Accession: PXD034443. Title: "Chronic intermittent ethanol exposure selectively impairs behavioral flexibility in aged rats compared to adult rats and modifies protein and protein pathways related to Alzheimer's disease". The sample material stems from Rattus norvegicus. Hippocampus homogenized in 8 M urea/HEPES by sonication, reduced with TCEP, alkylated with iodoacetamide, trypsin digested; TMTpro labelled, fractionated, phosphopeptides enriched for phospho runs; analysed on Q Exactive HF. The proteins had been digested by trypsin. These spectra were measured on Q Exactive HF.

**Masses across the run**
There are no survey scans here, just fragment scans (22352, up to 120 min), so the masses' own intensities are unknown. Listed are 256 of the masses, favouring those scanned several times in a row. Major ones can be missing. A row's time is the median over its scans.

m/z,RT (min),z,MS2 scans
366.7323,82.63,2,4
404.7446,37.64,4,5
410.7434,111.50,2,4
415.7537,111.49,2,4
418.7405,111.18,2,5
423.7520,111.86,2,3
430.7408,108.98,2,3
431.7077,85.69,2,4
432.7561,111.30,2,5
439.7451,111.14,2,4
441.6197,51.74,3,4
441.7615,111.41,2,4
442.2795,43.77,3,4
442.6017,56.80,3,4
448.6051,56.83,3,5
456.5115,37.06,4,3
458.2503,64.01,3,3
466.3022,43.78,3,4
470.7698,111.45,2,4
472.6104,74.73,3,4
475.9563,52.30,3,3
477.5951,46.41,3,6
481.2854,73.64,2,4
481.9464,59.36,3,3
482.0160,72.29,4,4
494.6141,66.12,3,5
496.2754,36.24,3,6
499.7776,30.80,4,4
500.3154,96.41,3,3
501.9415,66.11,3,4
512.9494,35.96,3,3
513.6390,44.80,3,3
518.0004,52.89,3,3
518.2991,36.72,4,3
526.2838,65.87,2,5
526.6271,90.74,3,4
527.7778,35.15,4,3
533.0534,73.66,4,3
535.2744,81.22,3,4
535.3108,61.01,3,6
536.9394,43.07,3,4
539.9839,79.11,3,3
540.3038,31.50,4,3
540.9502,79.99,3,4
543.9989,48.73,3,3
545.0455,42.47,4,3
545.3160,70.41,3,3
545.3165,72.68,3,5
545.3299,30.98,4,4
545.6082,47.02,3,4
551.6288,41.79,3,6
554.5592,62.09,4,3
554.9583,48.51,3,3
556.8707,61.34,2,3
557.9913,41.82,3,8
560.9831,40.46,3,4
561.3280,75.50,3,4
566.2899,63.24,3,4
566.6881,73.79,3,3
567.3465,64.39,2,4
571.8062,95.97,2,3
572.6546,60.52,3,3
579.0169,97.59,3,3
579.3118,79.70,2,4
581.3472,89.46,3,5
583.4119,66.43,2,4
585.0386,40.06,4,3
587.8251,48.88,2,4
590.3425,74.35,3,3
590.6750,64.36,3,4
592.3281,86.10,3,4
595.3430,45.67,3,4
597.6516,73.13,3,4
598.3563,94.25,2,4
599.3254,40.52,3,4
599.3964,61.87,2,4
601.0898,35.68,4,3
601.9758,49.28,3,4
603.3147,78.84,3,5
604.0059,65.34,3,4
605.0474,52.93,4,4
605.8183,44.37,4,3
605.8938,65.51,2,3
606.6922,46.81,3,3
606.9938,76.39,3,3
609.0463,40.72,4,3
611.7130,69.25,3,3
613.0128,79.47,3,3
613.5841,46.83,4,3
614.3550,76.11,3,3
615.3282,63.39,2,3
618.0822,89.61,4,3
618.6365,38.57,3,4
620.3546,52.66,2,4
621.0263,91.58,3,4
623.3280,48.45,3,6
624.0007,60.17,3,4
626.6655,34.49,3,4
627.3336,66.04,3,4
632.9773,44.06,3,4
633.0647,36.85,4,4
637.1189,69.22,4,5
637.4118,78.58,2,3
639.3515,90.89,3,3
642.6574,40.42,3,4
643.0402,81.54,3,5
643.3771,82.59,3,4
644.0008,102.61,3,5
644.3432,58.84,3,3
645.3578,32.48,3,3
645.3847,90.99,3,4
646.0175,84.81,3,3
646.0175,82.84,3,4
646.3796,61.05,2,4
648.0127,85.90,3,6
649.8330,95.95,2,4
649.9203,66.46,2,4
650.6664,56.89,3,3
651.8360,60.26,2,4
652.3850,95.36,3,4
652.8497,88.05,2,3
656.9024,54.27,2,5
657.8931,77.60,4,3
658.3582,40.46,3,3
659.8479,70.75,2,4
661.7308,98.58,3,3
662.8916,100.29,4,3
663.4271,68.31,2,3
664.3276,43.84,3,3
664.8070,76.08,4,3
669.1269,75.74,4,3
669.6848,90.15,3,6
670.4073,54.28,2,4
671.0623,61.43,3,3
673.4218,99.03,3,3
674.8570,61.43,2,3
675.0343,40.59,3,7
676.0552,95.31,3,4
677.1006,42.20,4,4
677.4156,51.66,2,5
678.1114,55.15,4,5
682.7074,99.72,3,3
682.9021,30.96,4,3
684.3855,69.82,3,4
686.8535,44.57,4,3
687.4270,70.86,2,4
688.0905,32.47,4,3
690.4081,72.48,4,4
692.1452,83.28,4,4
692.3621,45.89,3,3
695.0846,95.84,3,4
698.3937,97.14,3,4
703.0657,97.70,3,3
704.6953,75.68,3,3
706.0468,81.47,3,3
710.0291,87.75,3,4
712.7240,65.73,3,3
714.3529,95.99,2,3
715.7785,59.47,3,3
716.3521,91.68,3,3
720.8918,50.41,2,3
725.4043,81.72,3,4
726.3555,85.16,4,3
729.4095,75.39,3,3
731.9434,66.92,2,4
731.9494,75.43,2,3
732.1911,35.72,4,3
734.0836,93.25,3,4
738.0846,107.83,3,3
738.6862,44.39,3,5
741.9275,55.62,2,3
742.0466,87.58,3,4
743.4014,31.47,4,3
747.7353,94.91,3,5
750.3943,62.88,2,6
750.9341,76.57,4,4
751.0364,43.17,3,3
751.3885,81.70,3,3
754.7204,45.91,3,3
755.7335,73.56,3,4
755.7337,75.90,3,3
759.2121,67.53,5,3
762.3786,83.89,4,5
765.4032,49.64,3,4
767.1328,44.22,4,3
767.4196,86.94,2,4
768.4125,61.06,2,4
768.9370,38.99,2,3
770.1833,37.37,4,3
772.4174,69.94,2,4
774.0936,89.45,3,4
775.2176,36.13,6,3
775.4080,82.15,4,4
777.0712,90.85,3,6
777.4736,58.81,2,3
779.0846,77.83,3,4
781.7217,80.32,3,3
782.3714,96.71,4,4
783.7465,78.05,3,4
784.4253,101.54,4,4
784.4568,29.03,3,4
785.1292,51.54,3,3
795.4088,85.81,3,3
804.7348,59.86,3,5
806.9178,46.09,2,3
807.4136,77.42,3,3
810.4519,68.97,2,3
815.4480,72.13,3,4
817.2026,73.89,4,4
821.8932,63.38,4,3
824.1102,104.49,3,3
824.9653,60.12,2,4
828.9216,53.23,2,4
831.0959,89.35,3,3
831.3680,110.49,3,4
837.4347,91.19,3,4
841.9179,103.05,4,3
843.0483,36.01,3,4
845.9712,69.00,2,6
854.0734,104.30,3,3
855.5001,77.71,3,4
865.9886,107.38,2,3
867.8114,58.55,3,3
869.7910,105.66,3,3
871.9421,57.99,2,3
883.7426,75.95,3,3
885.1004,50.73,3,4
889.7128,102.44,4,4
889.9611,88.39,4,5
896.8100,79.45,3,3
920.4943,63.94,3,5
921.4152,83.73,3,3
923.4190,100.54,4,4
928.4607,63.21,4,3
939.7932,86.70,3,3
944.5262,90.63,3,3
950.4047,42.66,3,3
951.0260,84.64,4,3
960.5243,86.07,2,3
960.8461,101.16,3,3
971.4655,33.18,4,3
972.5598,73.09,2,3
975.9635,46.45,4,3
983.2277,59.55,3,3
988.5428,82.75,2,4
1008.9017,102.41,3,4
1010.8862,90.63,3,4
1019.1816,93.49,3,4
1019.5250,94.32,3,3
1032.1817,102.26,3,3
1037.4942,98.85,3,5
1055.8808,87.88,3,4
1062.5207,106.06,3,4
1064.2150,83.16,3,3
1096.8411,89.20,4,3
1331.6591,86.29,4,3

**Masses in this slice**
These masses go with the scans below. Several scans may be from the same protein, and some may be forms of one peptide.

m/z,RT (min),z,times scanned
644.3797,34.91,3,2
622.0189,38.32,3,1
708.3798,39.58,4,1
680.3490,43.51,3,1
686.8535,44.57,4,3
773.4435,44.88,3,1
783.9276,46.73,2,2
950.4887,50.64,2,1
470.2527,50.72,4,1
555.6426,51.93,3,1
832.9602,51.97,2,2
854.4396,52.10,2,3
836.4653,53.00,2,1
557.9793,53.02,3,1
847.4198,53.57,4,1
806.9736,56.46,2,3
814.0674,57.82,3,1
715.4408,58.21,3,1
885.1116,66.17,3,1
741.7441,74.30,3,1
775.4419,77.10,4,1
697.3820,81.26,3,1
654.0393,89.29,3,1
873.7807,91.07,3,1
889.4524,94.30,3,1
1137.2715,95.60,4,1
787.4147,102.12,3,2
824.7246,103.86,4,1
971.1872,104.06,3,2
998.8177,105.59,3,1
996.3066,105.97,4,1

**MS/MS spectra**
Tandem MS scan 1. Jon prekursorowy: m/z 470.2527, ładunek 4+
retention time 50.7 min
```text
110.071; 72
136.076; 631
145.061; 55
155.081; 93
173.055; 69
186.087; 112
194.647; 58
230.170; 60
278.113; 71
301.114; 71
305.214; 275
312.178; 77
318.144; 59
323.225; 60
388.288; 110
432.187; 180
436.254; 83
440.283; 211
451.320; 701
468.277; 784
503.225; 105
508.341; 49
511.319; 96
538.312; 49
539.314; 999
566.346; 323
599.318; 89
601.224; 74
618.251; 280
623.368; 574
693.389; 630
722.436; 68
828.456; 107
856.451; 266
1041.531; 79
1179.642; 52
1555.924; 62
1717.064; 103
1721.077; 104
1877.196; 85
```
Best candidate: (+304.21)-YAPGYNADVGDK(+304.21)
Posterior probability: 0.99
Competing matches: nothing close
Explained peaks: b2 = 539.314, b1 = 468.277, y1 = 451.320, imm. Y = 136.076, b4 = 693.389, y3 = 623.368, y2 = 566.346, int(PGYNAD) = 618.251, cleaved tag = 305.214, b5 = 856.451, a1 = 440.283, int(PGYN) = 432.187, int(NA) = 186.087, a5 = 828.456, int(PGYNA) = 503.225, a2 = 511.319, int(PG) = 155.081, b7 = 1041.531, int(YN) = 278.113, int(NAD) = 301.114, int(GD) = 173.055, y4 = 722.436, int(PGY) = 318.144, int(GD-CO) = 145.061

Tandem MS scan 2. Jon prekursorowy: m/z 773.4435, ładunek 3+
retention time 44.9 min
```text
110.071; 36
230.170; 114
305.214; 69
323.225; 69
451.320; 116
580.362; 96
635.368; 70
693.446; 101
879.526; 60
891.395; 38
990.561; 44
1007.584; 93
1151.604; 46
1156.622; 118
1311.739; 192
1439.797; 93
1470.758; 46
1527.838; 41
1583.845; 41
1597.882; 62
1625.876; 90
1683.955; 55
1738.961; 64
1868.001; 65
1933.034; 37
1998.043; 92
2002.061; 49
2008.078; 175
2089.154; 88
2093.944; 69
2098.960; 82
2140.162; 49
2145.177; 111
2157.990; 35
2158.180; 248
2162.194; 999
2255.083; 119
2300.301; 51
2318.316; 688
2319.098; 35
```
Best candidate: SK(+304.21)DK(+304.21)EDQWLEK(+304.21)
Posterior probability: 0.99
Competing matches: nothing close
Explained peaks: precursor = 2318.316, b6 = 1311.739, y1 = 451.320, y3 = 693.446, y2 = 580.362, y5 = 1007.584, b7 = 1439.797, b8 = 1625.876, b3 = 635.368, cleaved tag = 305.214, b10 = 1868.001, b9 = 1738.961, a8 = 1597.882, y4 = 879.526, y8 = 1683.955, y5-NH3 = 990.561

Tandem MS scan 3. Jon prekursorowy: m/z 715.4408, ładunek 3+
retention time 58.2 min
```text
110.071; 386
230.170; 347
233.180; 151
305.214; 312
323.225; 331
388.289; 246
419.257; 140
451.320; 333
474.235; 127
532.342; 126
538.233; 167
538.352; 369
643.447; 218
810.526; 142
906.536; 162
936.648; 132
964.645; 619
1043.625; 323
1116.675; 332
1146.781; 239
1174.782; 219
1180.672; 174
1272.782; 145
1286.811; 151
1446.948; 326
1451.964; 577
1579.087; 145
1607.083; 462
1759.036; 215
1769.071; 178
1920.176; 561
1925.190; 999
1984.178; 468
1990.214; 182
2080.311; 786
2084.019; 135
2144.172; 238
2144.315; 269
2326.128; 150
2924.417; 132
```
Best candidate: (+304.21)-NLK(+304.21)PIK(+304.21)PM(+15.99)QF
Posterior probability: 0.95
Competing matches: nothing close
Explained peaks: b3 = 964.645, b6 = 1607.083, y7-CH4SO = 1116.675, cleaved tag = 305.214, precursor = 2144.315, a5 = 1146.781, b5 = 1174.782, y7 = 1180.672, y4 = 538.233, y5-CH4SO = 906.536, a6 = 1579.087, b1 = 419.257, a3 = 936.648, y4-CH4SO = 474.235, b2 = 532.342

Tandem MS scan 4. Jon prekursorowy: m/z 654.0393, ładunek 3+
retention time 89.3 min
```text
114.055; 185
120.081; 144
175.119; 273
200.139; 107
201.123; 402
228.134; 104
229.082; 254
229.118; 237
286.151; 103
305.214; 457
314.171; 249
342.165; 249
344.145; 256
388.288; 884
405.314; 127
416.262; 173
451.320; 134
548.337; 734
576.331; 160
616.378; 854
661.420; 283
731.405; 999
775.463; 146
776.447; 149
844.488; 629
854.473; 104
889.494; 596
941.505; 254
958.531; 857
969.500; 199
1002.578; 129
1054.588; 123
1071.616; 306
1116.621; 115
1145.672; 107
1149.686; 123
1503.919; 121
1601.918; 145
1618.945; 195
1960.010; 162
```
Best candidate: (+42.01)-ADIDK(+304.21)LNIDSIIQR
Posterior probability: 0.99
Competing matches: nothing close
Explained peaks: y6 = 731.405, y8 = 958.531, y5 = 616.378, int(DK(+304.21)) = 548.337, y7 = 844.488, b5 = 889.494, cleaved tag = 305.214, int(SI) = 201.123, y9 = 1071.616, int(IDK(+304.21)) = 661.420, y1 = 175.119, int(DID) = 344.145, b2 = 229.082, y8-NH3 = 941.505, a3 = 314.171, b3 = 342.165, int(DI) = 229.118, y11 = 1618.945, b1 = 114.055, y3 = 416.262, int(DIDK(+304.21)) = 776.447, int(DK(+304.21)LN) = 775.463, y11-NH3 = 1601.918, b6 = 1002.578, y9-NH3 = 1054.588, y10 = 1503.919, b7 = 1116.621, int(LN-CO) = 200.139, int(LN) = 228.134, y2-NH3 = 286.151

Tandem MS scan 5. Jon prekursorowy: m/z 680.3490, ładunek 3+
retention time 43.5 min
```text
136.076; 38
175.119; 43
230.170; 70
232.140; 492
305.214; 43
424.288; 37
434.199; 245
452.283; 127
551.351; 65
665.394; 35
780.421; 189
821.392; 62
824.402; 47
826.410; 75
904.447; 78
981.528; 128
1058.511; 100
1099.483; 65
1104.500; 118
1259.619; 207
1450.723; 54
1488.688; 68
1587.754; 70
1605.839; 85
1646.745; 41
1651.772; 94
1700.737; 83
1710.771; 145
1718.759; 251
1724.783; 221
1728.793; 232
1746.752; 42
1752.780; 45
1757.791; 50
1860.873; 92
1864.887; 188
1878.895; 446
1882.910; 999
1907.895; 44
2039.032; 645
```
Best candidate: (+304.21)-FVNDYDK(+304.21)DSDGR
Posterior probability: 0.99
Competing matches: nothing close
Explained peaks: precursor = 2039.032, y2 = 232.140, y4 = 434.199, y8 = 1259.619, b4 = 780.421, y6 = 981.528, b1 = 452.283, b6 = 1058.511, b8 = 1605.839, b10²⁺ = 904.447, y11 = 1587.754, y10 = 1488.688, b2 = 551.351, cleaved tag = 305.214, y1 = 175.119, imm. Y = 136.076, a1 = 424.288, b3 = 665.394

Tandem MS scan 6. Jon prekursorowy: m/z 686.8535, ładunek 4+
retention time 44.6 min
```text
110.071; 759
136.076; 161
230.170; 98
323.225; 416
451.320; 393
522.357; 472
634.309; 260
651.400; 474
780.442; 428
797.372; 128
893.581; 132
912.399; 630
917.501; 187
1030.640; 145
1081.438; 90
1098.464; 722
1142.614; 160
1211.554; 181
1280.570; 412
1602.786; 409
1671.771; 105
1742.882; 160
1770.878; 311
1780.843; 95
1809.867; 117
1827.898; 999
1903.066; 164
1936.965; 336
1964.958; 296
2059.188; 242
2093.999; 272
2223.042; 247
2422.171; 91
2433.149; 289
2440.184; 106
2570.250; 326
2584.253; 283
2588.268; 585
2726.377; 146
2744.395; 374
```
Best candidate: (+304.21)-RFSGWYDADLSPAGHEEAK(+304.21)
Posterior probability: 0.90
Competing matches: nothing close
Explained peaks: b14 = 1827.898, imm. H = 110.071, y3 = 651.400, y2 = 522.357, y4 = 780.442, b11 = 1602.786, y1 = 451.320, precursor = 2744.395, a15 = 1936.965, b13 = 1770.878, b15 = 1964.958, b16 = 2093.999, b17 = 2223.042, y5 = 917.501, imm. Y = 136.076, a13 = 1742.882, y8 = 1142.614

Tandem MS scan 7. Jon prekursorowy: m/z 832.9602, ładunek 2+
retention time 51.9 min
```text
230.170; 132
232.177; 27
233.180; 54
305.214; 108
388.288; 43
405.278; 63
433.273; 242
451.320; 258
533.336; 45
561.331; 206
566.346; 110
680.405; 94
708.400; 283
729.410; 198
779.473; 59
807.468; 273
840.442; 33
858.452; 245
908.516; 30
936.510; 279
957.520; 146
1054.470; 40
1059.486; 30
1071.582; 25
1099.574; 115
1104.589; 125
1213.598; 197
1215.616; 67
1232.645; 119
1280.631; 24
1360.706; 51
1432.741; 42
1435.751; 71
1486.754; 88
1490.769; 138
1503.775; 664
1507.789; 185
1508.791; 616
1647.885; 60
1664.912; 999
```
Best candidate: (+304.21)-QQFVEYDK(+304.21)
Posterior probability: 0.99
Competing matches: nothing close
Explained peaks: precursor = 1664.912, b3 = 708.400, b5 = 936.510, b4 = 807.468, y1 = 451.320, y4 = 858.452, b1 = 433.273, b2 = 561.331, y3 = 729.410, y5 = 957.520, y6 = 1104.589, y7 = 1232.645, b6 = 1099.574, y2 = 566.346, cleaved tag = 305.214, a3 = 680.405, y7-NH3 = 1215.616, a1 = 405.278, a4 = 779.473, a2 = 533.336, y4-H2O = 840.442, a5 = 908.516, a6 = 1071.582

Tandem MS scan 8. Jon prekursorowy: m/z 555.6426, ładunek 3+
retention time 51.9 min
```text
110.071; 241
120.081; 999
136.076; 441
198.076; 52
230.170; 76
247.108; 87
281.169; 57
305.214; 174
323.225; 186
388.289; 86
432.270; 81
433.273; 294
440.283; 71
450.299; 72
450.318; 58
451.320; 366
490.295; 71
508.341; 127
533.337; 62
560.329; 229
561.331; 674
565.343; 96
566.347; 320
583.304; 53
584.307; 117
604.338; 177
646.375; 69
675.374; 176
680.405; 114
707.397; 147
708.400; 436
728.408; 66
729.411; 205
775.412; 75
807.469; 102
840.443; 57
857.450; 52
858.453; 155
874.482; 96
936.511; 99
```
Same neutral mass as scan 7, at another charge and at about the same time. Shared peaks include scan 7's b2, b3, b4, b5, y1, y2, y3 and y4.
Best candidate: (+304.21)-QQFVEYDK(+304.21)
Posterior probability: 0.99
Competing matches: nothing close
Explained peaks: imm. F = 120.081, b2 = 561.331, imm. Y = 136.076, b3 = 708.400, y1 = 451.320, y2 = 566.347, b1 = 433.273, y3 = 729.411, cleaved tag = 305.214, y4 = 858.453, a3 = 680.405, b4 = 807.469, b5 = 936.511, a2 = 533.337, y4-H2O = 840.443

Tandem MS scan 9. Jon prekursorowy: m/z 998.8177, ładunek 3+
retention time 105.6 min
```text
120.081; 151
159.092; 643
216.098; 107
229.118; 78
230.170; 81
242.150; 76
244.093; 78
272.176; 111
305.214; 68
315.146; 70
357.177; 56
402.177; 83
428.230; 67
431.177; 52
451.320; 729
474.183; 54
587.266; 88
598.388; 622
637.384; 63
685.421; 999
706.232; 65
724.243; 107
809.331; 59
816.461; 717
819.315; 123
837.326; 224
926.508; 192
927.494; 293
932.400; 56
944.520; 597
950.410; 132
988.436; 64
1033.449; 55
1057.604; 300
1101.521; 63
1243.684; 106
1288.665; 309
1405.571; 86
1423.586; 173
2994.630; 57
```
Best candidate: IDSDSDGFLTENELSQWIQMSFK(+304.21)
Posterior probability: 0.99
Competing matches: nothing close
Explained peaks: y3 = 685.421, y1 = 451.320, y4 = 816.461, imm. W = 159.092, y2 = 598.388, y5 = 944.520, y6 = 1057.604, y5-NH3 = 927.494, b8 = 837.326, y5-H2O = 926.508, b13 = 1423.586, imm. F = 120.081, b9 = 950.410, b8-H2O = 819.315, int(SQ) = 216.098, y7 = 1243.684, b13-H2O = 1405.571, int(SQW) = 402.177, int(EN) = 244.093, b2 = 229.118, int(IQ) = 242.150, int(QW) = 315.146, cleaved tag = 305.214, int(QWI) = 428.230, a8 = 809.331, int(NEL) = 357.177, b9-H2O = 932.400, b10-H2O = 1033.449, int(TENE) = 474.183, b4 = 431.177

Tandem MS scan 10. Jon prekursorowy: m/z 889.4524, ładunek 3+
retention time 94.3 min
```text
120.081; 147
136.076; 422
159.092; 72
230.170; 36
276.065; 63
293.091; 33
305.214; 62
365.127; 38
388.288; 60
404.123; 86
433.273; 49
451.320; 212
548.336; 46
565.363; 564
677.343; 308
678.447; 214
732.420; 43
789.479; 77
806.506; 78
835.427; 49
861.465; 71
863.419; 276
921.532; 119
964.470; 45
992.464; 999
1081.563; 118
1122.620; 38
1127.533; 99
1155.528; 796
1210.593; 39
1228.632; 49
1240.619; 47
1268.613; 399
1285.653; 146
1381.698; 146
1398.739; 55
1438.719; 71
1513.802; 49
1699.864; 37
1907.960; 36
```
Best candidate: (+304.21)-QEDWEYIIGFC(+57.02)DQINK(+304.21)
Posterior probability: 0.99
Competing matches: nothing close
Explained peaks: b5 = 992.464, b6 = 1155.528, y2 = 565.363, imm. Y = 136.076, b7 = 1268.613, b3 = 677.343, b4 = 863.419, y3 = 678.447, y1 = 451.320, imm. F = 120.081, b8 = 1381.698, y8 = 1285.653, y5 = 921.532, y6 = 1081.563, a6 = 1127.533, int(C(+57.02)DQ) = 404.123, y4 = 806.506, y4-NH3 = 789.479, imm. W = 159.092, b9 = 1438.719, int(C(+57.02)D) = 276.065, cleaved tag = 305.214, y9 = 1398.739, b1 = 433.273, a4 = 835.427, y7 = 1228.632, a7 = 1240.619, y2-NH3 = 548.336, a5 = 964.470, int(GFC(+57.02)) = 365.127

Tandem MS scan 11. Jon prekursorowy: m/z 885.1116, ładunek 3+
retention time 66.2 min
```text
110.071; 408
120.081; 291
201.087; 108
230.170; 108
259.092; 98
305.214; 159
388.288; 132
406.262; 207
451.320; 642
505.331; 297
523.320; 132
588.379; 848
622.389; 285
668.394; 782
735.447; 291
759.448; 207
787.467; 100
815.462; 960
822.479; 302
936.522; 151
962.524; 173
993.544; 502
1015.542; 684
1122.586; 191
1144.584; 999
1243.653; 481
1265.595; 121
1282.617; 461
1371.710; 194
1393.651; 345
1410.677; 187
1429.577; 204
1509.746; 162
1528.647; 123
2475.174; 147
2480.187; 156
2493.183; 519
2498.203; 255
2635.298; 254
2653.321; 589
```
Best candidate: (+304.21)-TVYFAEEVQC(+57.02)EGNSFHK(+304.21)
Posterior probability: 0.99
Competing matches: nothing close
Explained peaks: b7 = 1144.584, b4 = 815.462, y2 = 588.379, b3 = 668.394, b6 = 1015.542, y1 = 451.320, precursor = 2653.321, y6 = 993.544, b8 = 1243.653, y8 = 1282.617, imm. H = 110.071, y9-NH3 = 1393.651, y4 = 822.479, b2 = 505.331, y3 = 735.447, imm. F = 120.081, b1 = 406.262, b9 = 1371.710, y7 = 1122.586, y9 = 1410.677, y10 = 1509.746, cleaved tag = 305.214, y5 = 936.522, y8-NH3 = 1265.595, int(AE) = 201.087, a4 = 787.467, int(EE) = 259.092

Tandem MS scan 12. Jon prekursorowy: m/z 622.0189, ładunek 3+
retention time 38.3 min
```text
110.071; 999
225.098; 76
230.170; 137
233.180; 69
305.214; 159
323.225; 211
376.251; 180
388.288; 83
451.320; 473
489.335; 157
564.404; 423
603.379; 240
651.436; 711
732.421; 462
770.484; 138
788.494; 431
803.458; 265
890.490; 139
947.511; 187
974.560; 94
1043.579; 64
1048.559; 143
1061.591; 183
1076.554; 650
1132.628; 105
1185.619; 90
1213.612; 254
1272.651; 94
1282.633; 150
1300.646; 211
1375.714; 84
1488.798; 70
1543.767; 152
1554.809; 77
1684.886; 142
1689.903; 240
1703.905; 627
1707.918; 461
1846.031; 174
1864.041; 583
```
Best candidate: (+304.21)-ALNEASGEHSLK(+304.21)
Posterior probability: 0.99
Competing matches: nothing close
Explained peaks: imm. H = 110.071, y3 = 651.436, b8 = 1076.554, precursor = 1864.041, y1 = 451.320, b4 = 732.421, y4 = 788.494, y2 = 564.404, b5 = 803.458, b9 = 1213.612, b3 = 603.379, b10 = 1300.646, b7 = 947.511, y7 = 1061.591, b1 = 376.251, cleaved tag = 305.214, b2 = 489.335, b10-H2O = 1282.633, a8 = 1048.559, b6 = 890.490, y4-H2O = 770.484, y8 = 1132.628, a10 = 1272.651, y6 = 974.560, a9 = 1185.619, y10 = 1375.714, int(HS) = 225.098, y11 = 1488.798, y7-H2O = 1043.579

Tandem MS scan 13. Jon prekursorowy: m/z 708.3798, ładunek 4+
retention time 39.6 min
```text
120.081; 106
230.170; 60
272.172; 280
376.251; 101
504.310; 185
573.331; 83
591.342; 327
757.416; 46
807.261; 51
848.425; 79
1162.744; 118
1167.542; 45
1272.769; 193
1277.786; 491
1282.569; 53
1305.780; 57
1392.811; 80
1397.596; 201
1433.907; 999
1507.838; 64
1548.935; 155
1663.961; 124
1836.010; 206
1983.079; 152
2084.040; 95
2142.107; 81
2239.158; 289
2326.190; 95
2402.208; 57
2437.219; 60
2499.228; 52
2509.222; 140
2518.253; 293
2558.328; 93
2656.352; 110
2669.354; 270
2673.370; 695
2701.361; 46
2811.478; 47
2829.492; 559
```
Best candidate: (+304.21)-AQSPC(+57.02)FGDDDPAK(+304.21)K(+304.21)EPR
Posterior probability: 0.99
Competing matches: nothing close
Explained peaks: y7 = 1433.907, b3 = 591.342, y2 = 272.172, y11 = 1836.010, b10 = 1397.596, b2 = 504.310, y8 = 1548.935, y12 = 1983.079, y9 = 1663.961, int(PAK(+304.21)K(+304.21)E) = 1162.744, imm. F = 120.081, b1 = 376.251, b3-H2O = 573.331, b5 = 848.425, b9 = 1282.569, b8 = 1167.542

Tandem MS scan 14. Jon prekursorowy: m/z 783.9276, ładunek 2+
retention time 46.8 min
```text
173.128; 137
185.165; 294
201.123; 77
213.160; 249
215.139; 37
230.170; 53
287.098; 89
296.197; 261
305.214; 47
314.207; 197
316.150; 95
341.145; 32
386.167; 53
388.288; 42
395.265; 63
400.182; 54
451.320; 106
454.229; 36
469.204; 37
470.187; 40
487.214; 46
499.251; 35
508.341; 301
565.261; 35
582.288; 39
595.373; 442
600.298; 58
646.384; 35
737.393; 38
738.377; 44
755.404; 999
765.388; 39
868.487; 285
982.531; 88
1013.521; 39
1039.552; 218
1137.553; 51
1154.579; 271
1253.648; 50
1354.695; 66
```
Best candidate: VITVDGNIC(+57.02)SGK(+304.21)
Posterior probability: 0.99
Competing matches: nothing close
Explained peaks: y4 = 755.404, y3 = 595.373, y2 = 508.341, a2 = 185.165, y5 = 868.487, y8 = 1154.579, b3-H2O = 296.197, b2 = 213.160, y7 = 1039.552, b3 = 314.207, int(TV-CO) = 173.128, y1 = 451.320, int(TVD) = 316.150, int(DGN) = 287.098, y6 = 982.531, int(TV) = 201.123, y10 = 1354.695, b4-H2O = 395.265, int(DGNI) = 400.182, int(VDGN) = 386.167, y8-NH3 = 1137.553, y9 = 1253.648, cleaved tag = 305.214, y4-NH3 = 738.377, y4-H2O = 737.393, int(IT) = 215.139

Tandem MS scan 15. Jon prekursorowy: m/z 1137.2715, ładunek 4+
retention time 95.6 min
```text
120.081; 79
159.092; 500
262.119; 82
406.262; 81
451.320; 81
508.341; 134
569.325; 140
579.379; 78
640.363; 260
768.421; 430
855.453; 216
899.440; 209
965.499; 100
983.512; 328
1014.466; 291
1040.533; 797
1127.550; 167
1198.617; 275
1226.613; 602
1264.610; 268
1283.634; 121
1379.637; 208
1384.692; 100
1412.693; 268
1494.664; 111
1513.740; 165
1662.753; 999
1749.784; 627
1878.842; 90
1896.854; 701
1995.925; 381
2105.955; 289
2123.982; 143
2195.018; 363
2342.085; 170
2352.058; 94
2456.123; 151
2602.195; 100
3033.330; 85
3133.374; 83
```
Best candidate: (+304.21)-TYAQSQGWWTGEDEFNFAQVFSPADDHLDC(+57.02)C(+57.02)AGK(+304.21)
Posterior probability: 0.99
Competing matches: nothing close
Explained peaks: y12 = 1662.753, b7 = 1040.533, y14 = 1896.854, y13 = 1749.784, b8 = 1226.613, imm. W = 159.092, b4 = 768.421, y15 = 1995.925, y17 = 2195.018, b6 = 983.512, y6 = 1014.466, y16-H2O = 2105.955, a8 = 1198.617, y8 = 1264.610, b9 = 1412.693, b3 = 640.363, b5 = 855.453, y5 = 899.440, y9 = 1379.637, y18 = 2342.085, y7 = 1127.550, b10 = 1513.740, y19 = 2456.123, y16 = 2123.982, b2 = 569.325, y2 = 508.341, y10 = 1494.664, a9 = 1384.692, b6-H2O = 965.499, b17 = 2352.058, y14-H2O = 1878.842, y24 = 3033.330, int(FN) = 262.119, y1 = 451.320, b1 = 406.262, imm. F = 120.081, y3 = 579.379

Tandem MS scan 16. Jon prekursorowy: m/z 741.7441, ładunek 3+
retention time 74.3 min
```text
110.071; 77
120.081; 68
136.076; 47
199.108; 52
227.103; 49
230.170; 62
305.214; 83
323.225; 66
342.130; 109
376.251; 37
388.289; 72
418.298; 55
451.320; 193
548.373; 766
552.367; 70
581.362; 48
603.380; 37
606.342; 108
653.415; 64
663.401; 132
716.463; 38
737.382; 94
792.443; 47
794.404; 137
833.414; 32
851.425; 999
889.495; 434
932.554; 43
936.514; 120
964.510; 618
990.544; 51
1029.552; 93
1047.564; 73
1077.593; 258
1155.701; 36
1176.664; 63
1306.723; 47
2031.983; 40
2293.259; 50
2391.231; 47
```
Best candidate: (+304.21)-ATEMGGILVGTPEDPK(+304.21)
Posterior probability: 0.99
Competing matches: nothing close
Explained peaks: b6 = 851.425, y2 = 548.373, b7 = 964.510, y5 = 889.495, b8 = 1077.593, y1 = 451.320, b5 = 794.404, y3 = 663.401, a7 = 936.514, int(PED) = 342.130, b3 = 606.342, b4 = 737.382, y7-H2O = 1029.552, cleaved tag = 305.214, y7 = 1047.564, b9 = 1176.664, int(TP) = 199.108, y6 = 990.544, int(PE) = 227.103, y4 = 792.443, b1 = 376.251, b6-H2O = 833.414

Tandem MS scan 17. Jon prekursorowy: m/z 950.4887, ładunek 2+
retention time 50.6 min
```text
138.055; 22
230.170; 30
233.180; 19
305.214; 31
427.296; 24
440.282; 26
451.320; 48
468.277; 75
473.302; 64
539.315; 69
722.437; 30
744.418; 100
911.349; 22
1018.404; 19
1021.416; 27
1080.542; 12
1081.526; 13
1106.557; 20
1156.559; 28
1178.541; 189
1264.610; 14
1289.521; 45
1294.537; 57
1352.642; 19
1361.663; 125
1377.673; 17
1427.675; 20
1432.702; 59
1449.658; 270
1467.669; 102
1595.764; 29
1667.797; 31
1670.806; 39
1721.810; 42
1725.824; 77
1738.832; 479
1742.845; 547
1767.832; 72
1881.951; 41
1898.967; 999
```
Best candidate: (+304.21)-YAPGYNADVGDK(+304.21) with a sodium ion in place of a proton (+21.982 Da) (unlocalised)
Posterior probability: 0.40
Competing matches: nothing close
Explained peaks: b11 = 1449.658, b8 = 1178.541, y10 = 1361.663, b1 = 468.277, b2 = 539.315, y11 = 1432.702, y1 = 451.320, cleaved tag = 305.214, y4 = 722.437, a1 = 440.282, y9 = 1264.610

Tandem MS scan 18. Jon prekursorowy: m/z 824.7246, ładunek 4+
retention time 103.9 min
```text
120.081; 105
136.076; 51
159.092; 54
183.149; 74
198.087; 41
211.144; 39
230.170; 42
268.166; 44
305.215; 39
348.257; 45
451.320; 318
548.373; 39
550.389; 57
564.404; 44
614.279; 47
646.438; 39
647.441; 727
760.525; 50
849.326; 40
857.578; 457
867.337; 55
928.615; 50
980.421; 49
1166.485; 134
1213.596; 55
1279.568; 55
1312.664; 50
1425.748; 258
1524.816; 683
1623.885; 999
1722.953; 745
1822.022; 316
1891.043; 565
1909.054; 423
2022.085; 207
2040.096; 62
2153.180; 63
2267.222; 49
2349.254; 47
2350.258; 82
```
Best candidate: (+304.21)-EC(+57.02)PPGRPDVLVVVVSMLNTAPLPVK(+304.21)
Posterior probability: 0.99
Competing matches: nothing close
Explained peaks: b12 = 1623.885, b13 = 1722.953, y3 = 647.441, b11 = 1524.816, b15-H2O = 1891.043, y5 = 857.578, b15 = 1909.054, y1 = 451.320, b14 = 1822.022, b10 = 1425.748, b16-H2O = 2022.085, b19-H2O = 2350.258, int(PL-CO) = 183.149, b17 = 2153.180, b16 = 2040.096, y2 = 550.389, b8 = 1213.596, y4 = 760.525, b9 = 1312.664, y6 = 928.615, b18 = 2267.222, int(PL) = 211.144, cleaved tag = 305.215

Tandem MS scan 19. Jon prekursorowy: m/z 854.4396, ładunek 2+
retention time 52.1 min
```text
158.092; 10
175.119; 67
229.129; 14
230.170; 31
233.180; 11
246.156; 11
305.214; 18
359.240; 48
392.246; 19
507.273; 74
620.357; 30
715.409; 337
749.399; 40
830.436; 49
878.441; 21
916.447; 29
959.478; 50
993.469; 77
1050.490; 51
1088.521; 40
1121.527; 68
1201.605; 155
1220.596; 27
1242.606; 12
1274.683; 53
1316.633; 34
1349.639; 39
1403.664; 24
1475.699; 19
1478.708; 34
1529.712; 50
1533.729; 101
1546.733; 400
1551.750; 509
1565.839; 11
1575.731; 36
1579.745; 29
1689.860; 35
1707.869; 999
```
Best candidate: (+304.21)-SDIEEN(+0.98)GAVEIAR
Posterior probability: 0.99
Competing matches: nothing close
Explained peaks: precursor = 1707.869, y7 = 715.409, y11 = 1201.605, b6 = 993.469, b2 = 507.273, b8 = 1121.527, y1 = 175.119, b7 = 1050.490, y9 = 959.478, y8 = 830.436, y3 = 359.240, y10 = 1088.521, b4 = 749.399, b10 = 1349.639, y12 = 1316.633, b3 = 620.357, b9 = 1220.596, b5 = 878.441, b1 = 392.246, cleaved tag = 305.214, y2-NH3 = 229.129, y2 = 246.156, y1-NH3 = 158.092

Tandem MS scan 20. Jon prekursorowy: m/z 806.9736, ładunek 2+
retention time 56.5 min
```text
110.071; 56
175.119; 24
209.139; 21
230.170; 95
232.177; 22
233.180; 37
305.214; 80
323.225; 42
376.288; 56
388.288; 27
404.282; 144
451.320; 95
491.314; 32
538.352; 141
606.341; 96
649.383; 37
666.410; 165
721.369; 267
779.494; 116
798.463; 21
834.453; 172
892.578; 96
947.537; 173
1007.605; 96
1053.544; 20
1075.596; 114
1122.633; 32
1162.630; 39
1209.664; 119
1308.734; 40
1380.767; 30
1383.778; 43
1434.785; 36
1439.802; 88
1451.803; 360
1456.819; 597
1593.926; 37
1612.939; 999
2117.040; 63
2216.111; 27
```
Best candidate: (+304.21)-VSN(+0.98)DIIQSK(+304.21)
Posterior probability: 0.99
Competing matches: nothing close
Explained peaks: precursor = 1612.939, b4 = 721.369, b6 = 947.537, b5 = 834.453, y3 = 666.410, b1 = 404.282, y2 = 538.352, y8 = 1209.664, y4 = 779.494, b7 = 1075.596, y5 = 892.578, y6 = 1007.605, b3 = 606.341, y1 = 451.320, cleaved tag = 305.214, a1 = 376.288, b8 = 1162.630, y3-NH3 = 649.383, y7 = 1122.633, b2 = 491.314, precursor-NH3²⁺ = 798.463

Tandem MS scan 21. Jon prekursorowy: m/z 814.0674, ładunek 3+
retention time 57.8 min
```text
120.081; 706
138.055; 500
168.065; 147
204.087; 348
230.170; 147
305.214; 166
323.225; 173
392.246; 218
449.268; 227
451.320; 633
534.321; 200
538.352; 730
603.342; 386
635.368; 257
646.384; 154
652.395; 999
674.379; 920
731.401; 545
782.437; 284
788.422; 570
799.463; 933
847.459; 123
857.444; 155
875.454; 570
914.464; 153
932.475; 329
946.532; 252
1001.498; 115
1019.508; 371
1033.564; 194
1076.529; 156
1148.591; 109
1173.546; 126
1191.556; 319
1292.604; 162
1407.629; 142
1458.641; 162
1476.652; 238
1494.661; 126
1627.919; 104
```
Best candidate: (+304.21)-SGPGAGGSGSGDTDSFFNSK(+304.21)
Posterior probability: 0.99
Competing matches: nothing close
Explained peaks: y3 = 652.395, y4 = 799.463, b5 = 674.379, y2 = 538.352, imm. F = 120.081, y1 = 451.320, b7 = 788.422, b8 = 875.454, b6 = 731.401, b4 = 603.342, b10 = 1019.508, b9 = 932.475, b12 = 1191.556, y4-NH3 = 782.437, y3-NH3 = 635.368, y5 = 946.532, b15-H2O = 1476.652, b2 = 449.268, b1 = 392.246, y6 = 1033.564, cleaved tag = 305.214, b13 = 1292.604, b11 = 1076.529, b8-H2O = 857.444, a5 = 646.384, b9-H2O = 914.464, b14 = 1407.629, b12-H2O = 1173.546, b15 = 1494.661, a8 = 847.459, b10-H2O = 1001.498, y7 = 1148.591

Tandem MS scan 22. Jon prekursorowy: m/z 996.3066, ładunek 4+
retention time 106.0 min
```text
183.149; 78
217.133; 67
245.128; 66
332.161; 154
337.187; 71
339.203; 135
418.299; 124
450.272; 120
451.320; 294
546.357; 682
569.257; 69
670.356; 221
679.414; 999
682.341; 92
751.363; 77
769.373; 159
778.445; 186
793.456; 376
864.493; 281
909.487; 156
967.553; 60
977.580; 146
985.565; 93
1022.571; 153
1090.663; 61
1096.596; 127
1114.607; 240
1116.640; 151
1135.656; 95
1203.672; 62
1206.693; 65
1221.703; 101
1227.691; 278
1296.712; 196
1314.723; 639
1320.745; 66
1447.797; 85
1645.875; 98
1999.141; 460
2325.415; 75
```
Best candidate: (+304.21)-LQPPSGTELSPFSPIQPPAAITQVMLLANPMK(+304.21)
Posterior probability: 0.99
Competing matches: nothing close
Explained peaks: y3 = 679.414, b2 = 546.357, b10 = 1314.723, y16 = 1999.141, y4 = 793.456, y1 = 451.320, y5 = 864.493, b9 = 1227.691, b8 = 1114.607, int(PFSPIQ) = 670.356, b10-H2O = 1296.712, int(SPF) = 332.161, y6 = 977.580, int(PIQ) = 339.203, b8-H2O = 1096.596, b1 = 418.299, int(PPAAI) = 450.272, y8 = 1221.703, b13 = 1645.875, b7 = 985.565, int(PPAA) = 337.187, int(PPSGTE) = 569.257, int(PF-CO) = 217.133, int(PF) = 245.128, y20-H2O²⁺ = 1203.672, y7 = 1090.663, b7-H2O = 967.553

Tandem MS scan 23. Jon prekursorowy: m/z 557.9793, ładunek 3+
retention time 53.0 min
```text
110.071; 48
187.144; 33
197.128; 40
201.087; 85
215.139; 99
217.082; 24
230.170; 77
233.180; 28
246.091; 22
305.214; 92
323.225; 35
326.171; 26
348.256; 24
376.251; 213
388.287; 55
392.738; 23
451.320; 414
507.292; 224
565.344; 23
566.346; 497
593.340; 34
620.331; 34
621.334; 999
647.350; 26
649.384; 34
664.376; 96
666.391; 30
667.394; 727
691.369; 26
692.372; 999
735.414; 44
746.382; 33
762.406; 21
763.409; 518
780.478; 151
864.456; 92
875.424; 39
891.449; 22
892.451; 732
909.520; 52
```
Best candidate: (+304.21)-AMNAAEITDK(+304.21)
Posterior probability: 0.99
Competing matches: nothing close
Explained peaks: b3 = 621.334, b4 = 692.372, b6 = 892.451, y3 = 667.394, b5 = 763.409, y2 = 566.346, y1 = 451.320, b2 = 507.292, b1 = 376.251, y4 = 780.478, int(IT) = 215.139, a4 = 664.376, cleaved tag = 305.214, a6 = 864.456, int(AE) = 201.087, y5 = 909.520, a5 = 735.414, int(IT-H2O) = 197.128, b6-NH3 = 875.424, a3 = 593.340, y3-H2O = 649.384, b5-NH3 = 746.382, int(IT-CO) = 187.144, a1 = 348.256, int(TD) = 217.082, int(MN) = 246.091

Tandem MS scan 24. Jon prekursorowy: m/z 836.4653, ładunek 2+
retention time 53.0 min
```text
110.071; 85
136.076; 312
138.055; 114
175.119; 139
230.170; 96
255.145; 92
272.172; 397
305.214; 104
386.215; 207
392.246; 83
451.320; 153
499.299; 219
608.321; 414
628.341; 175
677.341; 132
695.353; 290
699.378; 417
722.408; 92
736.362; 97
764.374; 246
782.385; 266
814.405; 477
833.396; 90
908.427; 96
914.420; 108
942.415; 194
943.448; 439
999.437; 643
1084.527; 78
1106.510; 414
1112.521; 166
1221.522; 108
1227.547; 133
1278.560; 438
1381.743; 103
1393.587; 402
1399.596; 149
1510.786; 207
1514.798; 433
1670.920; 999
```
Best candidate: (+304.21)-AMNAAEITDK(+304.21)
Posterior probability: 0.40
Competing matches: (+304.21)-SSSEPRGTDK(+304.21) (confidence 0.15)
Explained peaks for the leading candidate: y1 = 451.320, cleaved tag = 305.214

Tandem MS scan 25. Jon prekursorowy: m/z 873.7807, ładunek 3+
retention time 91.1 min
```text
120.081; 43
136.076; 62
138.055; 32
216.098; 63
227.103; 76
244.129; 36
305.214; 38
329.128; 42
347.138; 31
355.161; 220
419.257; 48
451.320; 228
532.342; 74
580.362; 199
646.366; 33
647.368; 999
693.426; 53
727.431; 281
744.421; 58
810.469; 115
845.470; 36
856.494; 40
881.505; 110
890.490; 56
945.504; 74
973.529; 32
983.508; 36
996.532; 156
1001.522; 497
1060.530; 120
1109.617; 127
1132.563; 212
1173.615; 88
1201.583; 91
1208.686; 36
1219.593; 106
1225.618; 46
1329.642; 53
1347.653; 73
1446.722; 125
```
Best candidate: (+304.21)-NLDPEQMSQVLDAM(+15.99)FEK(+304.21)
Posterior probability: 0.99
Competing matches: nothing close
Explained peaks: b3 = 647.368, b6 = 1001.522, y3 = 727.431, y1 = 451.320, int(PEQ) = 355.161, b7 = 1132.563, y2 = 580.362, y6-CH4SO = 996.532, y7-CH4SO = 1109.617, b10 = 1446.722, y6 = 1060.530, y4-CH4SO = 810.469, y5-CH4SO = 881.505, b8 = 1219.593, b8-H2O = 1201.583, y7 = 1173.615, int(PE) = 227.103, b2 = 532.342, y5 = 945.504, b9 = 1347.653, int(SQ) = 216.098, b4 = 744.421, b9-H2O = 1329.642, b1 = 419.257, imm. F = 120.081, int(QMS-H2O) = 329.128, cleaved tag = 305.214, b6-H2O = 983.508, y8-CH4SO = 1208.686, a6 = 973.529, int(QMS) = 347.138

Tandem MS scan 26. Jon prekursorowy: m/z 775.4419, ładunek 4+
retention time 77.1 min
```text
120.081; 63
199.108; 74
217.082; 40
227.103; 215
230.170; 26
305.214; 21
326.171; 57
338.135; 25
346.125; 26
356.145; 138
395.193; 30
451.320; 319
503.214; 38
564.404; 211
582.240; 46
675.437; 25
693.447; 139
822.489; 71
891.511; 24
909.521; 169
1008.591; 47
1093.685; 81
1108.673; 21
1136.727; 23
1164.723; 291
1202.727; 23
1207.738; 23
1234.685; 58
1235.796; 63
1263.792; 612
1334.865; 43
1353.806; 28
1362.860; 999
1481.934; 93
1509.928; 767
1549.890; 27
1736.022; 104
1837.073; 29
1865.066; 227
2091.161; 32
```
Best candidate: (+304.21)-IK(+304.21)NEAVVFPEEPEVSEELK(+304.21)
Posterior probability: 0.99
Competing matches: nothing close
Explained peaks: b7 = 1362.860, b8 = 1509.928, b6 = 1263.792, y1 = 451.320, b5 = 1164.723, b11 = 1865.066, int(PE) = 227.103, y2 = 564.404, y5 = 909.521, y3 = 693.447, int(PEE) = 356.145, b10 = 1736.022, a8 = 1481.934, b4 = 1093.685, int(PE-CO) = 199.108, y4 = 822.489, a6 = 1235.796, imm. F = 120.081, y8 = 1234.685, int(PEV) = 326.171, y6 = 1008.591, int(PEEPE) = 582.240, a7 = 1334.865, int(SE) = 217.082, int(FPEE) = 503.214, b13 = 2091.161, a11 = 1837.073, int(SEE) = 346.125, y3-H2O = 675.437, int(PEE-H2O) = 338.135, y5-H2O = 891.511, a5 = 1136.727, cleaved tag = 305.214

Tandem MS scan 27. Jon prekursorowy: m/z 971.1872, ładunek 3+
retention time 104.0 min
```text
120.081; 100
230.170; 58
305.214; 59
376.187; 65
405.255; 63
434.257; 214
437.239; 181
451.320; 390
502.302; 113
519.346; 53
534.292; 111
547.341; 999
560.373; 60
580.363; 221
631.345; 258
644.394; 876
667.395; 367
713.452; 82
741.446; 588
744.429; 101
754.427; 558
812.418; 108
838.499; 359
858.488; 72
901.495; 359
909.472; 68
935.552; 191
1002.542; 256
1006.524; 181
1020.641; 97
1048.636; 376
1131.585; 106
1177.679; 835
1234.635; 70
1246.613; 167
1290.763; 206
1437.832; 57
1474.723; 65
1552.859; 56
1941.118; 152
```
Best candidate: (+304.21)-ELPPPPLELFDLDETFSSEK(+304.21)
Posterior probability: 0.99
Competing matches: nothing close
Explained peaks: b2 = 547.341, b3 = 644.394, b8 = 1177.679, b4 = 741.446, y4 = 754.427, y1 = 451.320, b7 = 1048.636, y3 = 667.395, b5 = 838.499, y5 = 901.495, int(PPPPLE) = 631.345, y6 = 1002.542, y2 = 580.363, b1 = 434.257, b9 = 1290.763, b6 = 935.552, int(PPLE) = 437.239, y8 = 1246.613, int(PPPPL) = 502.302, int(PPPLE) = 534.292, y7 = 1131.585, imm. F = 120.081, a7 = 1020.641, a4 = 713.452, y10 = 1474.723, int(LFD) = 376.187, cleaved tag = 305.214, b10 = 1437.832, b11 = 1552.859, a2 = 519.346

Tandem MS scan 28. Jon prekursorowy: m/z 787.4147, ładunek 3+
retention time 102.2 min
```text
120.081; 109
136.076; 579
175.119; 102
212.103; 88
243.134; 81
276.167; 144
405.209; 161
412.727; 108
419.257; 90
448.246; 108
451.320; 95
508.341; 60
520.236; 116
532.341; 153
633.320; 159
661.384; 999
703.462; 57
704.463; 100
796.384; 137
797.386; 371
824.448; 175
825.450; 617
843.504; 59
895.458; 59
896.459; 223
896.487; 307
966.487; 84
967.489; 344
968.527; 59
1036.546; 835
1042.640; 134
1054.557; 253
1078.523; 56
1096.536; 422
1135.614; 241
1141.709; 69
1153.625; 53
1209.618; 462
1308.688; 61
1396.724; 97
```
Best candidate: (+304.21)-NIEYAASVLEAVYIDETR
Posterior probability: 0.99
Competing matches: nothing close
Explained peaks: b3 = 661.384, imm. Y = 136.076, b4 = 824.448, y3 = 405.209, y5 = 633.320, b2 = 532.341, y2 = 276.167, y6 = 796.384, y4 = 520.236, y1 = 175.119, b1 = 419.257, y8 = 966.487, int(IE) = 243.134, y7 = 895.458

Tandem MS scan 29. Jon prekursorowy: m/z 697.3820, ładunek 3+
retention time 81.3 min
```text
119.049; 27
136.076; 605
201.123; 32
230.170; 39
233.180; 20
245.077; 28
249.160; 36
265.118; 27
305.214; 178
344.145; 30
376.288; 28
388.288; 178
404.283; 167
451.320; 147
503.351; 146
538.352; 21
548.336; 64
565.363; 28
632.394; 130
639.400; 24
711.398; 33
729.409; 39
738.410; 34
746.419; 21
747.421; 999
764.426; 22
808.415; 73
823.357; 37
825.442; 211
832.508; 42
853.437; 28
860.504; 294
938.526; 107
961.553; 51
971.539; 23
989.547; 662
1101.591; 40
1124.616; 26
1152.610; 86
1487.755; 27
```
Best candidate: (+304.21)-VVEDIEYLN(-17.03)YNK(+304.21)
Posterior probability: 0.40
Competing matches: (+304.21)-VVEDIEYLNYN(-17.03)K(+304.21) (confidence 0.30)
Explained peaks for the leading candidate: b4 = 747.421, b6 = 989.547, imm. Y = 136.076, b5 = 860.504, y4 = 825.442, cleaved tag = 305.214, b1 = 404.283, y1 = 451.320, b2 = 503.351, b3 = 632.394, y5 = 938.526, b7 = 1152.610, y4-NH3 = 808.415, y2-NH3 = 548.336, a6 = 961.553, a5 = 832.508, y6 = 1101.591, b4-H2O = 729.409, y3-NH3 = 711.398, int(VED) = 344.145, int(ED) = 245.077, a1 = 376.288, y2 = 565.363, a7 = 1124.616, b6-H2O = 971.539

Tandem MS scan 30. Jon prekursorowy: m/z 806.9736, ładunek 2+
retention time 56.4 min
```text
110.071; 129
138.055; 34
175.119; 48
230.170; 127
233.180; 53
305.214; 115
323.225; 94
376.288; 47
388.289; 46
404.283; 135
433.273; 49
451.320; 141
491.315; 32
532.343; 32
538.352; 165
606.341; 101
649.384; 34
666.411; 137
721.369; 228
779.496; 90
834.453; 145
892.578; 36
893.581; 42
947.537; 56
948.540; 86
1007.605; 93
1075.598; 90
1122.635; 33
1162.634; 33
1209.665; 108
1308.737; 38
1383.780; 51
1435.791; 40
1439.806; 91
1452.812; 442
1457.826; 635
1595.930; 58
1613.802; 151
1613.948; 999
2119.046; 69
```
Same precursor as scan 20 and at about the same time. The peaks in common include scan 20's y1, y2, y3, y4, y5, y6, y7 and y8.
Best candidate: (+304.21)-VSN(+0.98)DIIQSK(+304.21)
Posterior probability: 0.99
Competing matches: nothing close
Explained peaks: b4 = 721.369, y2 = 538.352, b5 = 834.453, y1 = 451.320, y3 = 666.411, b1 = 404.283, cleaved tag = 305.214, y8 = 1209.665, b3 = 606.341, y6 = 1007.605, b7 = 1075.598, y4 = 779.496, b6 = 947.537, a1 = 376.288, y5 = 892.578, y3-NH3 = 649.384, b8 = 1162.634, y7 = 1122.635, b2 = 491.315

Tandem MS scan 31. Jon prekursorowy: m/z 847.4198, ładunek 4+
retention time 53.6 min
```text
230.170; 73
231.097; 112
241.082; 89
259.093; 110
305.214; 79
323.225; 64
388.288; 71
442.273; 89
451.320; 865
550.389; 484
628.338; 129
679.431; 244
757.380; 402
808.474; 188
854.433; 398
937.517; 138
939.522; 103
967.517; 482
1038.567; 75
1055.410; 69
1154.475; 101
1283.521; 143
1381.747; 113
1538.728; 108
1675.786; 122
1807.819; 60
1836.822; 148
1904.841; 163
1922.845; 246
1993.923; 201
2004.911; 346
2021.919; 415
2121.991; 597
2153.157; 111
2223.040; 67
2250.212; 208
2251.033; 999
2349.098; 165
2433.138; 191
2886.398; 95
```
Best candidate: (+304.21)-HGEEPLPSEEEHC(+57.02)SVVEVTEEEVK(+304.21)
Posterior probability: 0.99
Competing matches: nothing close
Explained peaks: y1 = 451.320, y2 = 550.389, b6 = 967.517, b15 = 2021.919, b4 = 757.380, b5 = 854.433, b14 = 1922.845, y3 = 679.431, a15 = 1993.923, y4 = 808.474, b18 = 2349.098, b14-H2O = 1904.841, y5 = 937.517, b3 = 628.338, b12 = 1675.786, int(TE) = 231.097, int(EE) = 259.093, b11 = 1538.728, a6 = 939.522, int(EE-H2O) = 241.082, b1 = 442.273, cleaved tag = 305.214, y6 = 1038.567

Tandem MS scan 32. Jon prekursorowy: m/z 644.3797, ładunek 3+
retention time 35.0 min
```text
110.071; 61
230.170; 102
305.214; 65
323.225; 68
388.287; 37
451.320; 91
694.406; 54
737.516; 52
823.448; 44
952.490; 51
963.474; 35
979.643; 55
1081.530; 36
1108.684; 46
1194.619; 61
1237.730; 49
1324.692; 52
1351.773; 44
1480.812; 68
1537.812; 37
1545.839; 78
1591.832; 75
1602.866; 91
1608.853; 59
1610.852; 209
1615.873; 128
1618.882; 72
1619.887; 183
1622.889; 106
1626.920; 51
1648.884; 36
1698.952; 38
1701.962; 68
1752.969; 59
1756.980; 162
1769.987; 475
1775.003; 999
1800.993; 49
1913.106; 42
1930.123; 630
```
Best candidate: (+304.21)-K(+304.21)LEEENEK(+304.21)
Posterior probability: 0.90
Competing matches: nothing close
Explained peaks: y1 = 451.320, b7 = 1480.812, cleaved tag = 305.214, y7 = 1194.619, b3 = 979.643, y3 = 694.406, b1 = 737.516, y5 = 952.490, b5 = 1237.730, b4 = 1108.684, b6 = 1351.773, y4 = 823.448, y6 = 1081.530

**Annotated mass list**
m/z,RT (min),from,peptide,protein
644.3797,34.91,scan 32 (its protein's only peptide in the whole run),(+304.21)-K(+304.21)LEEENEK(+304.21),Ccdc181 (rests on one peptide)
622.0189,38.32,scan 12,(+304.21)-ALNEASGEHSLK(+304.21),Pde1a
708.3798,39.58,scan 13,(+304.21)-AQSPC(+57.02)FGDDDPAK(+304.21)K(+304.21)EPR,Scrn1
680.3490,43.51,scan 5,(+304.21)-FVNDYDK(+304.21)DSDGR,Rcn2
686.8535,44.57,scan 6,(+304.21)-RFSGWYDADLSPAGHEEAK(+304.21),Pgam1
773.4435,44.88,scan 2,SK(+304.21)DK(+304.21)EDQWLEK(+304.21),Ncam2
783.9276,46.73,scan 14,VITVDGNIC(+57.02)SGK(+304.21),Ndufa10
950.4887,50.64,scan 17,(+304.21)-YAPGYNADVGDK(+304.21) with a sodium ion in place of a proton (+21.982 Da) (unlocalised) (only a guess),"Ndufa10, if the peptide is right"
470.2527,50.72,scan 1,(+304.21)-YAPGYNADVGDK(+304.21),Ndufa10
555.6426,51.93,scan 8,(+304.21)-QQFVEYDK(+304.21),Rcn2
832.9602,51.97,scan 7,(+304.21)-QQFVEYDK(+304.21),Rcn2
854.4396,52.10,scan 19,(+304.21)-SDIEEN(+0.98)GAVEIAR,Prkar2b
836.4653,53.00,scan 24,(+304.21)-AMNAAEITDK(+304.21) (only a guess),"Arf1 (or a close relative), if the peptide is right"
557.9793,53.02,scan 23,(+304.21)-AMNAAEITDK(+304.21),Arf1 (or a close relative)
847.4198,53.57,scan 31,(+304.21)-HGEEPLPSEEEHC(+57.02)SVVEVTEEEVK(+304.21),Camkk1
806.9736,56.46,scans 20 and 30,(+304.21)-VSN(+0.98)DIIQSK(+304.21),Ncam2
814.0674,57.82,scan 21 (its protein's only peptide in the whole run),(+304.21)-SGPGAGGSGSGDTDSFFNSK(+304.21),Efnb1 (rests on one peptide)
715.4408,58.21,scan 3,(+304.21)-NLK(+304.21)PIK(+304.21)PM(+15.99)QF,Pgam1
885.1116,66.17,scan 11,(+304.21)-TVYFAEEVQC(+57.02)EGNSFHK(+304.21),Csrp1
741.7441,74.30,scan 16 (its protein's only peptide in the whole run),(+304.21)-ATEMGGILVGTPEDPK(+304.21),Ephx2 (rests on one peptide)
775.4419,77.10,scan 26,(+304.21)-IK(+304.21)NEAVVFPEEPEVSEELK(+304.21),Camkk1
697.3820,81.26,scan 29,(+304.21)-VVEDIEYLN(-17.03)YNK(+304.21) (only a guess),"Ndufa10, if the peptide is right"
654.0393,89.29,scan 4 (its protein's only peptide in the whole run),(+42.01)-ADIDK(+304.21)LNIDSIIQR,Ppp1cc (rests on one peptide)
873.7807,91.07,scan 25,(+304.21)-NLDPEQMSQVLDAM(+15.99)FEK(+304.21),Prkar2b
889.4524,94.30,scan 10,(+304.21)-QEDWEYIIGFC(+57.02)DQINK(+304.21),Gga3
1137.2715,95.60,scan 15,(+304.21)-TYAQSQGWWTGEDEFNFAQVFSPADDHLDC(+57.02)C(+57.02)AGK(+304.21),Scrn1
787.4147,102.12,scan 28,(+304.21)-NIEYAASVLEAVYIDETR,Pde1a
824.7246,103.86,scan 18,(+304.21)-EC(+57.02)PPGRPDVLVVVVSMLNTAPLPVK(+304.21),Gga3
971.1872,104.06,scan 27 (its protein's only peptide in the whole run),(+304.21)-ELPPPPLELFDLDETFSSEK(+304.21),Ift52 (rests on one peptide)
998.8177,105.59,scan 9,IDSDSDGFLTENELSQWIQMSFK(+304.21),Rcn2
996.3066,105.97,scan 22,(+304.21)-LQPPSGTELSPFSPIQPPAAITQVMLLANPMK(+304.21),Gga3

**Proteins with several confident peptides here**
- Scans 1 and 14: 2 peptides of NADH dehydrogenase [ubiquinone] 1 alpha subcomplex subunit 10, mitochondrial (Ndufa10, Q561S0). These scans cover residues 59-70 and 339-350 of its 355 residues. Scans 17 and 29 may belong here too.
- Scans 2, 20 and 30: 2 peptides of Neural cell adhesion molecule 2 (Ncam2, A0ABK0LEM6). These scans cover residues 632-642 and 823-831 of its 837 residues.
- Scans 3 and 6: 2 peptides of Phosphoglycerate mutase 1 (Pgam1, P25113). These scans cover residues 21-39 and 223-232 of its 254 residues.
- Scans 5, 7, 8 and 9: 3 peptides of Reticulocalbin-2 (Rcn2, Q62703). These scans cover residues 76-98, 107-114 and 238-249 of its 320 residues.
- Scans 10, 18 and 22: 3 peptides of ADP-ribosylation factor-binding protein GGA3 (Gga3, A0A0G2JV04). These scans cover residues 23-38, 620-644 and 660-691 of its 727 residues.
- Scans 12 and 28: 2 peptides of Phosphodiesterase (Pde1a, A0A8I5Y792). These scans cover residues 78-95 and 189-200 of its 565 residues.
- Scans 13 and 15: 2 peptides of Secernin-1 (Scrn1, Q6AY84). These scans cover residues 206-239 and 320-336 of its 414 residues.
- Scans 19 and 25: 2 peptides of cAMP-dependent protein kinase type II-beta regulatory subunit (Prkar2b, P12369). These scans cover residues 155-171 and 329-341 of its 416 residues.
- Scans 26 and 31: 2 peptides of Calcium/calmodulin-dependent protein kinase kinase 1 (Camkk1, P97756). These scans cover residues 365-383 and 412-435 of its 505 residues.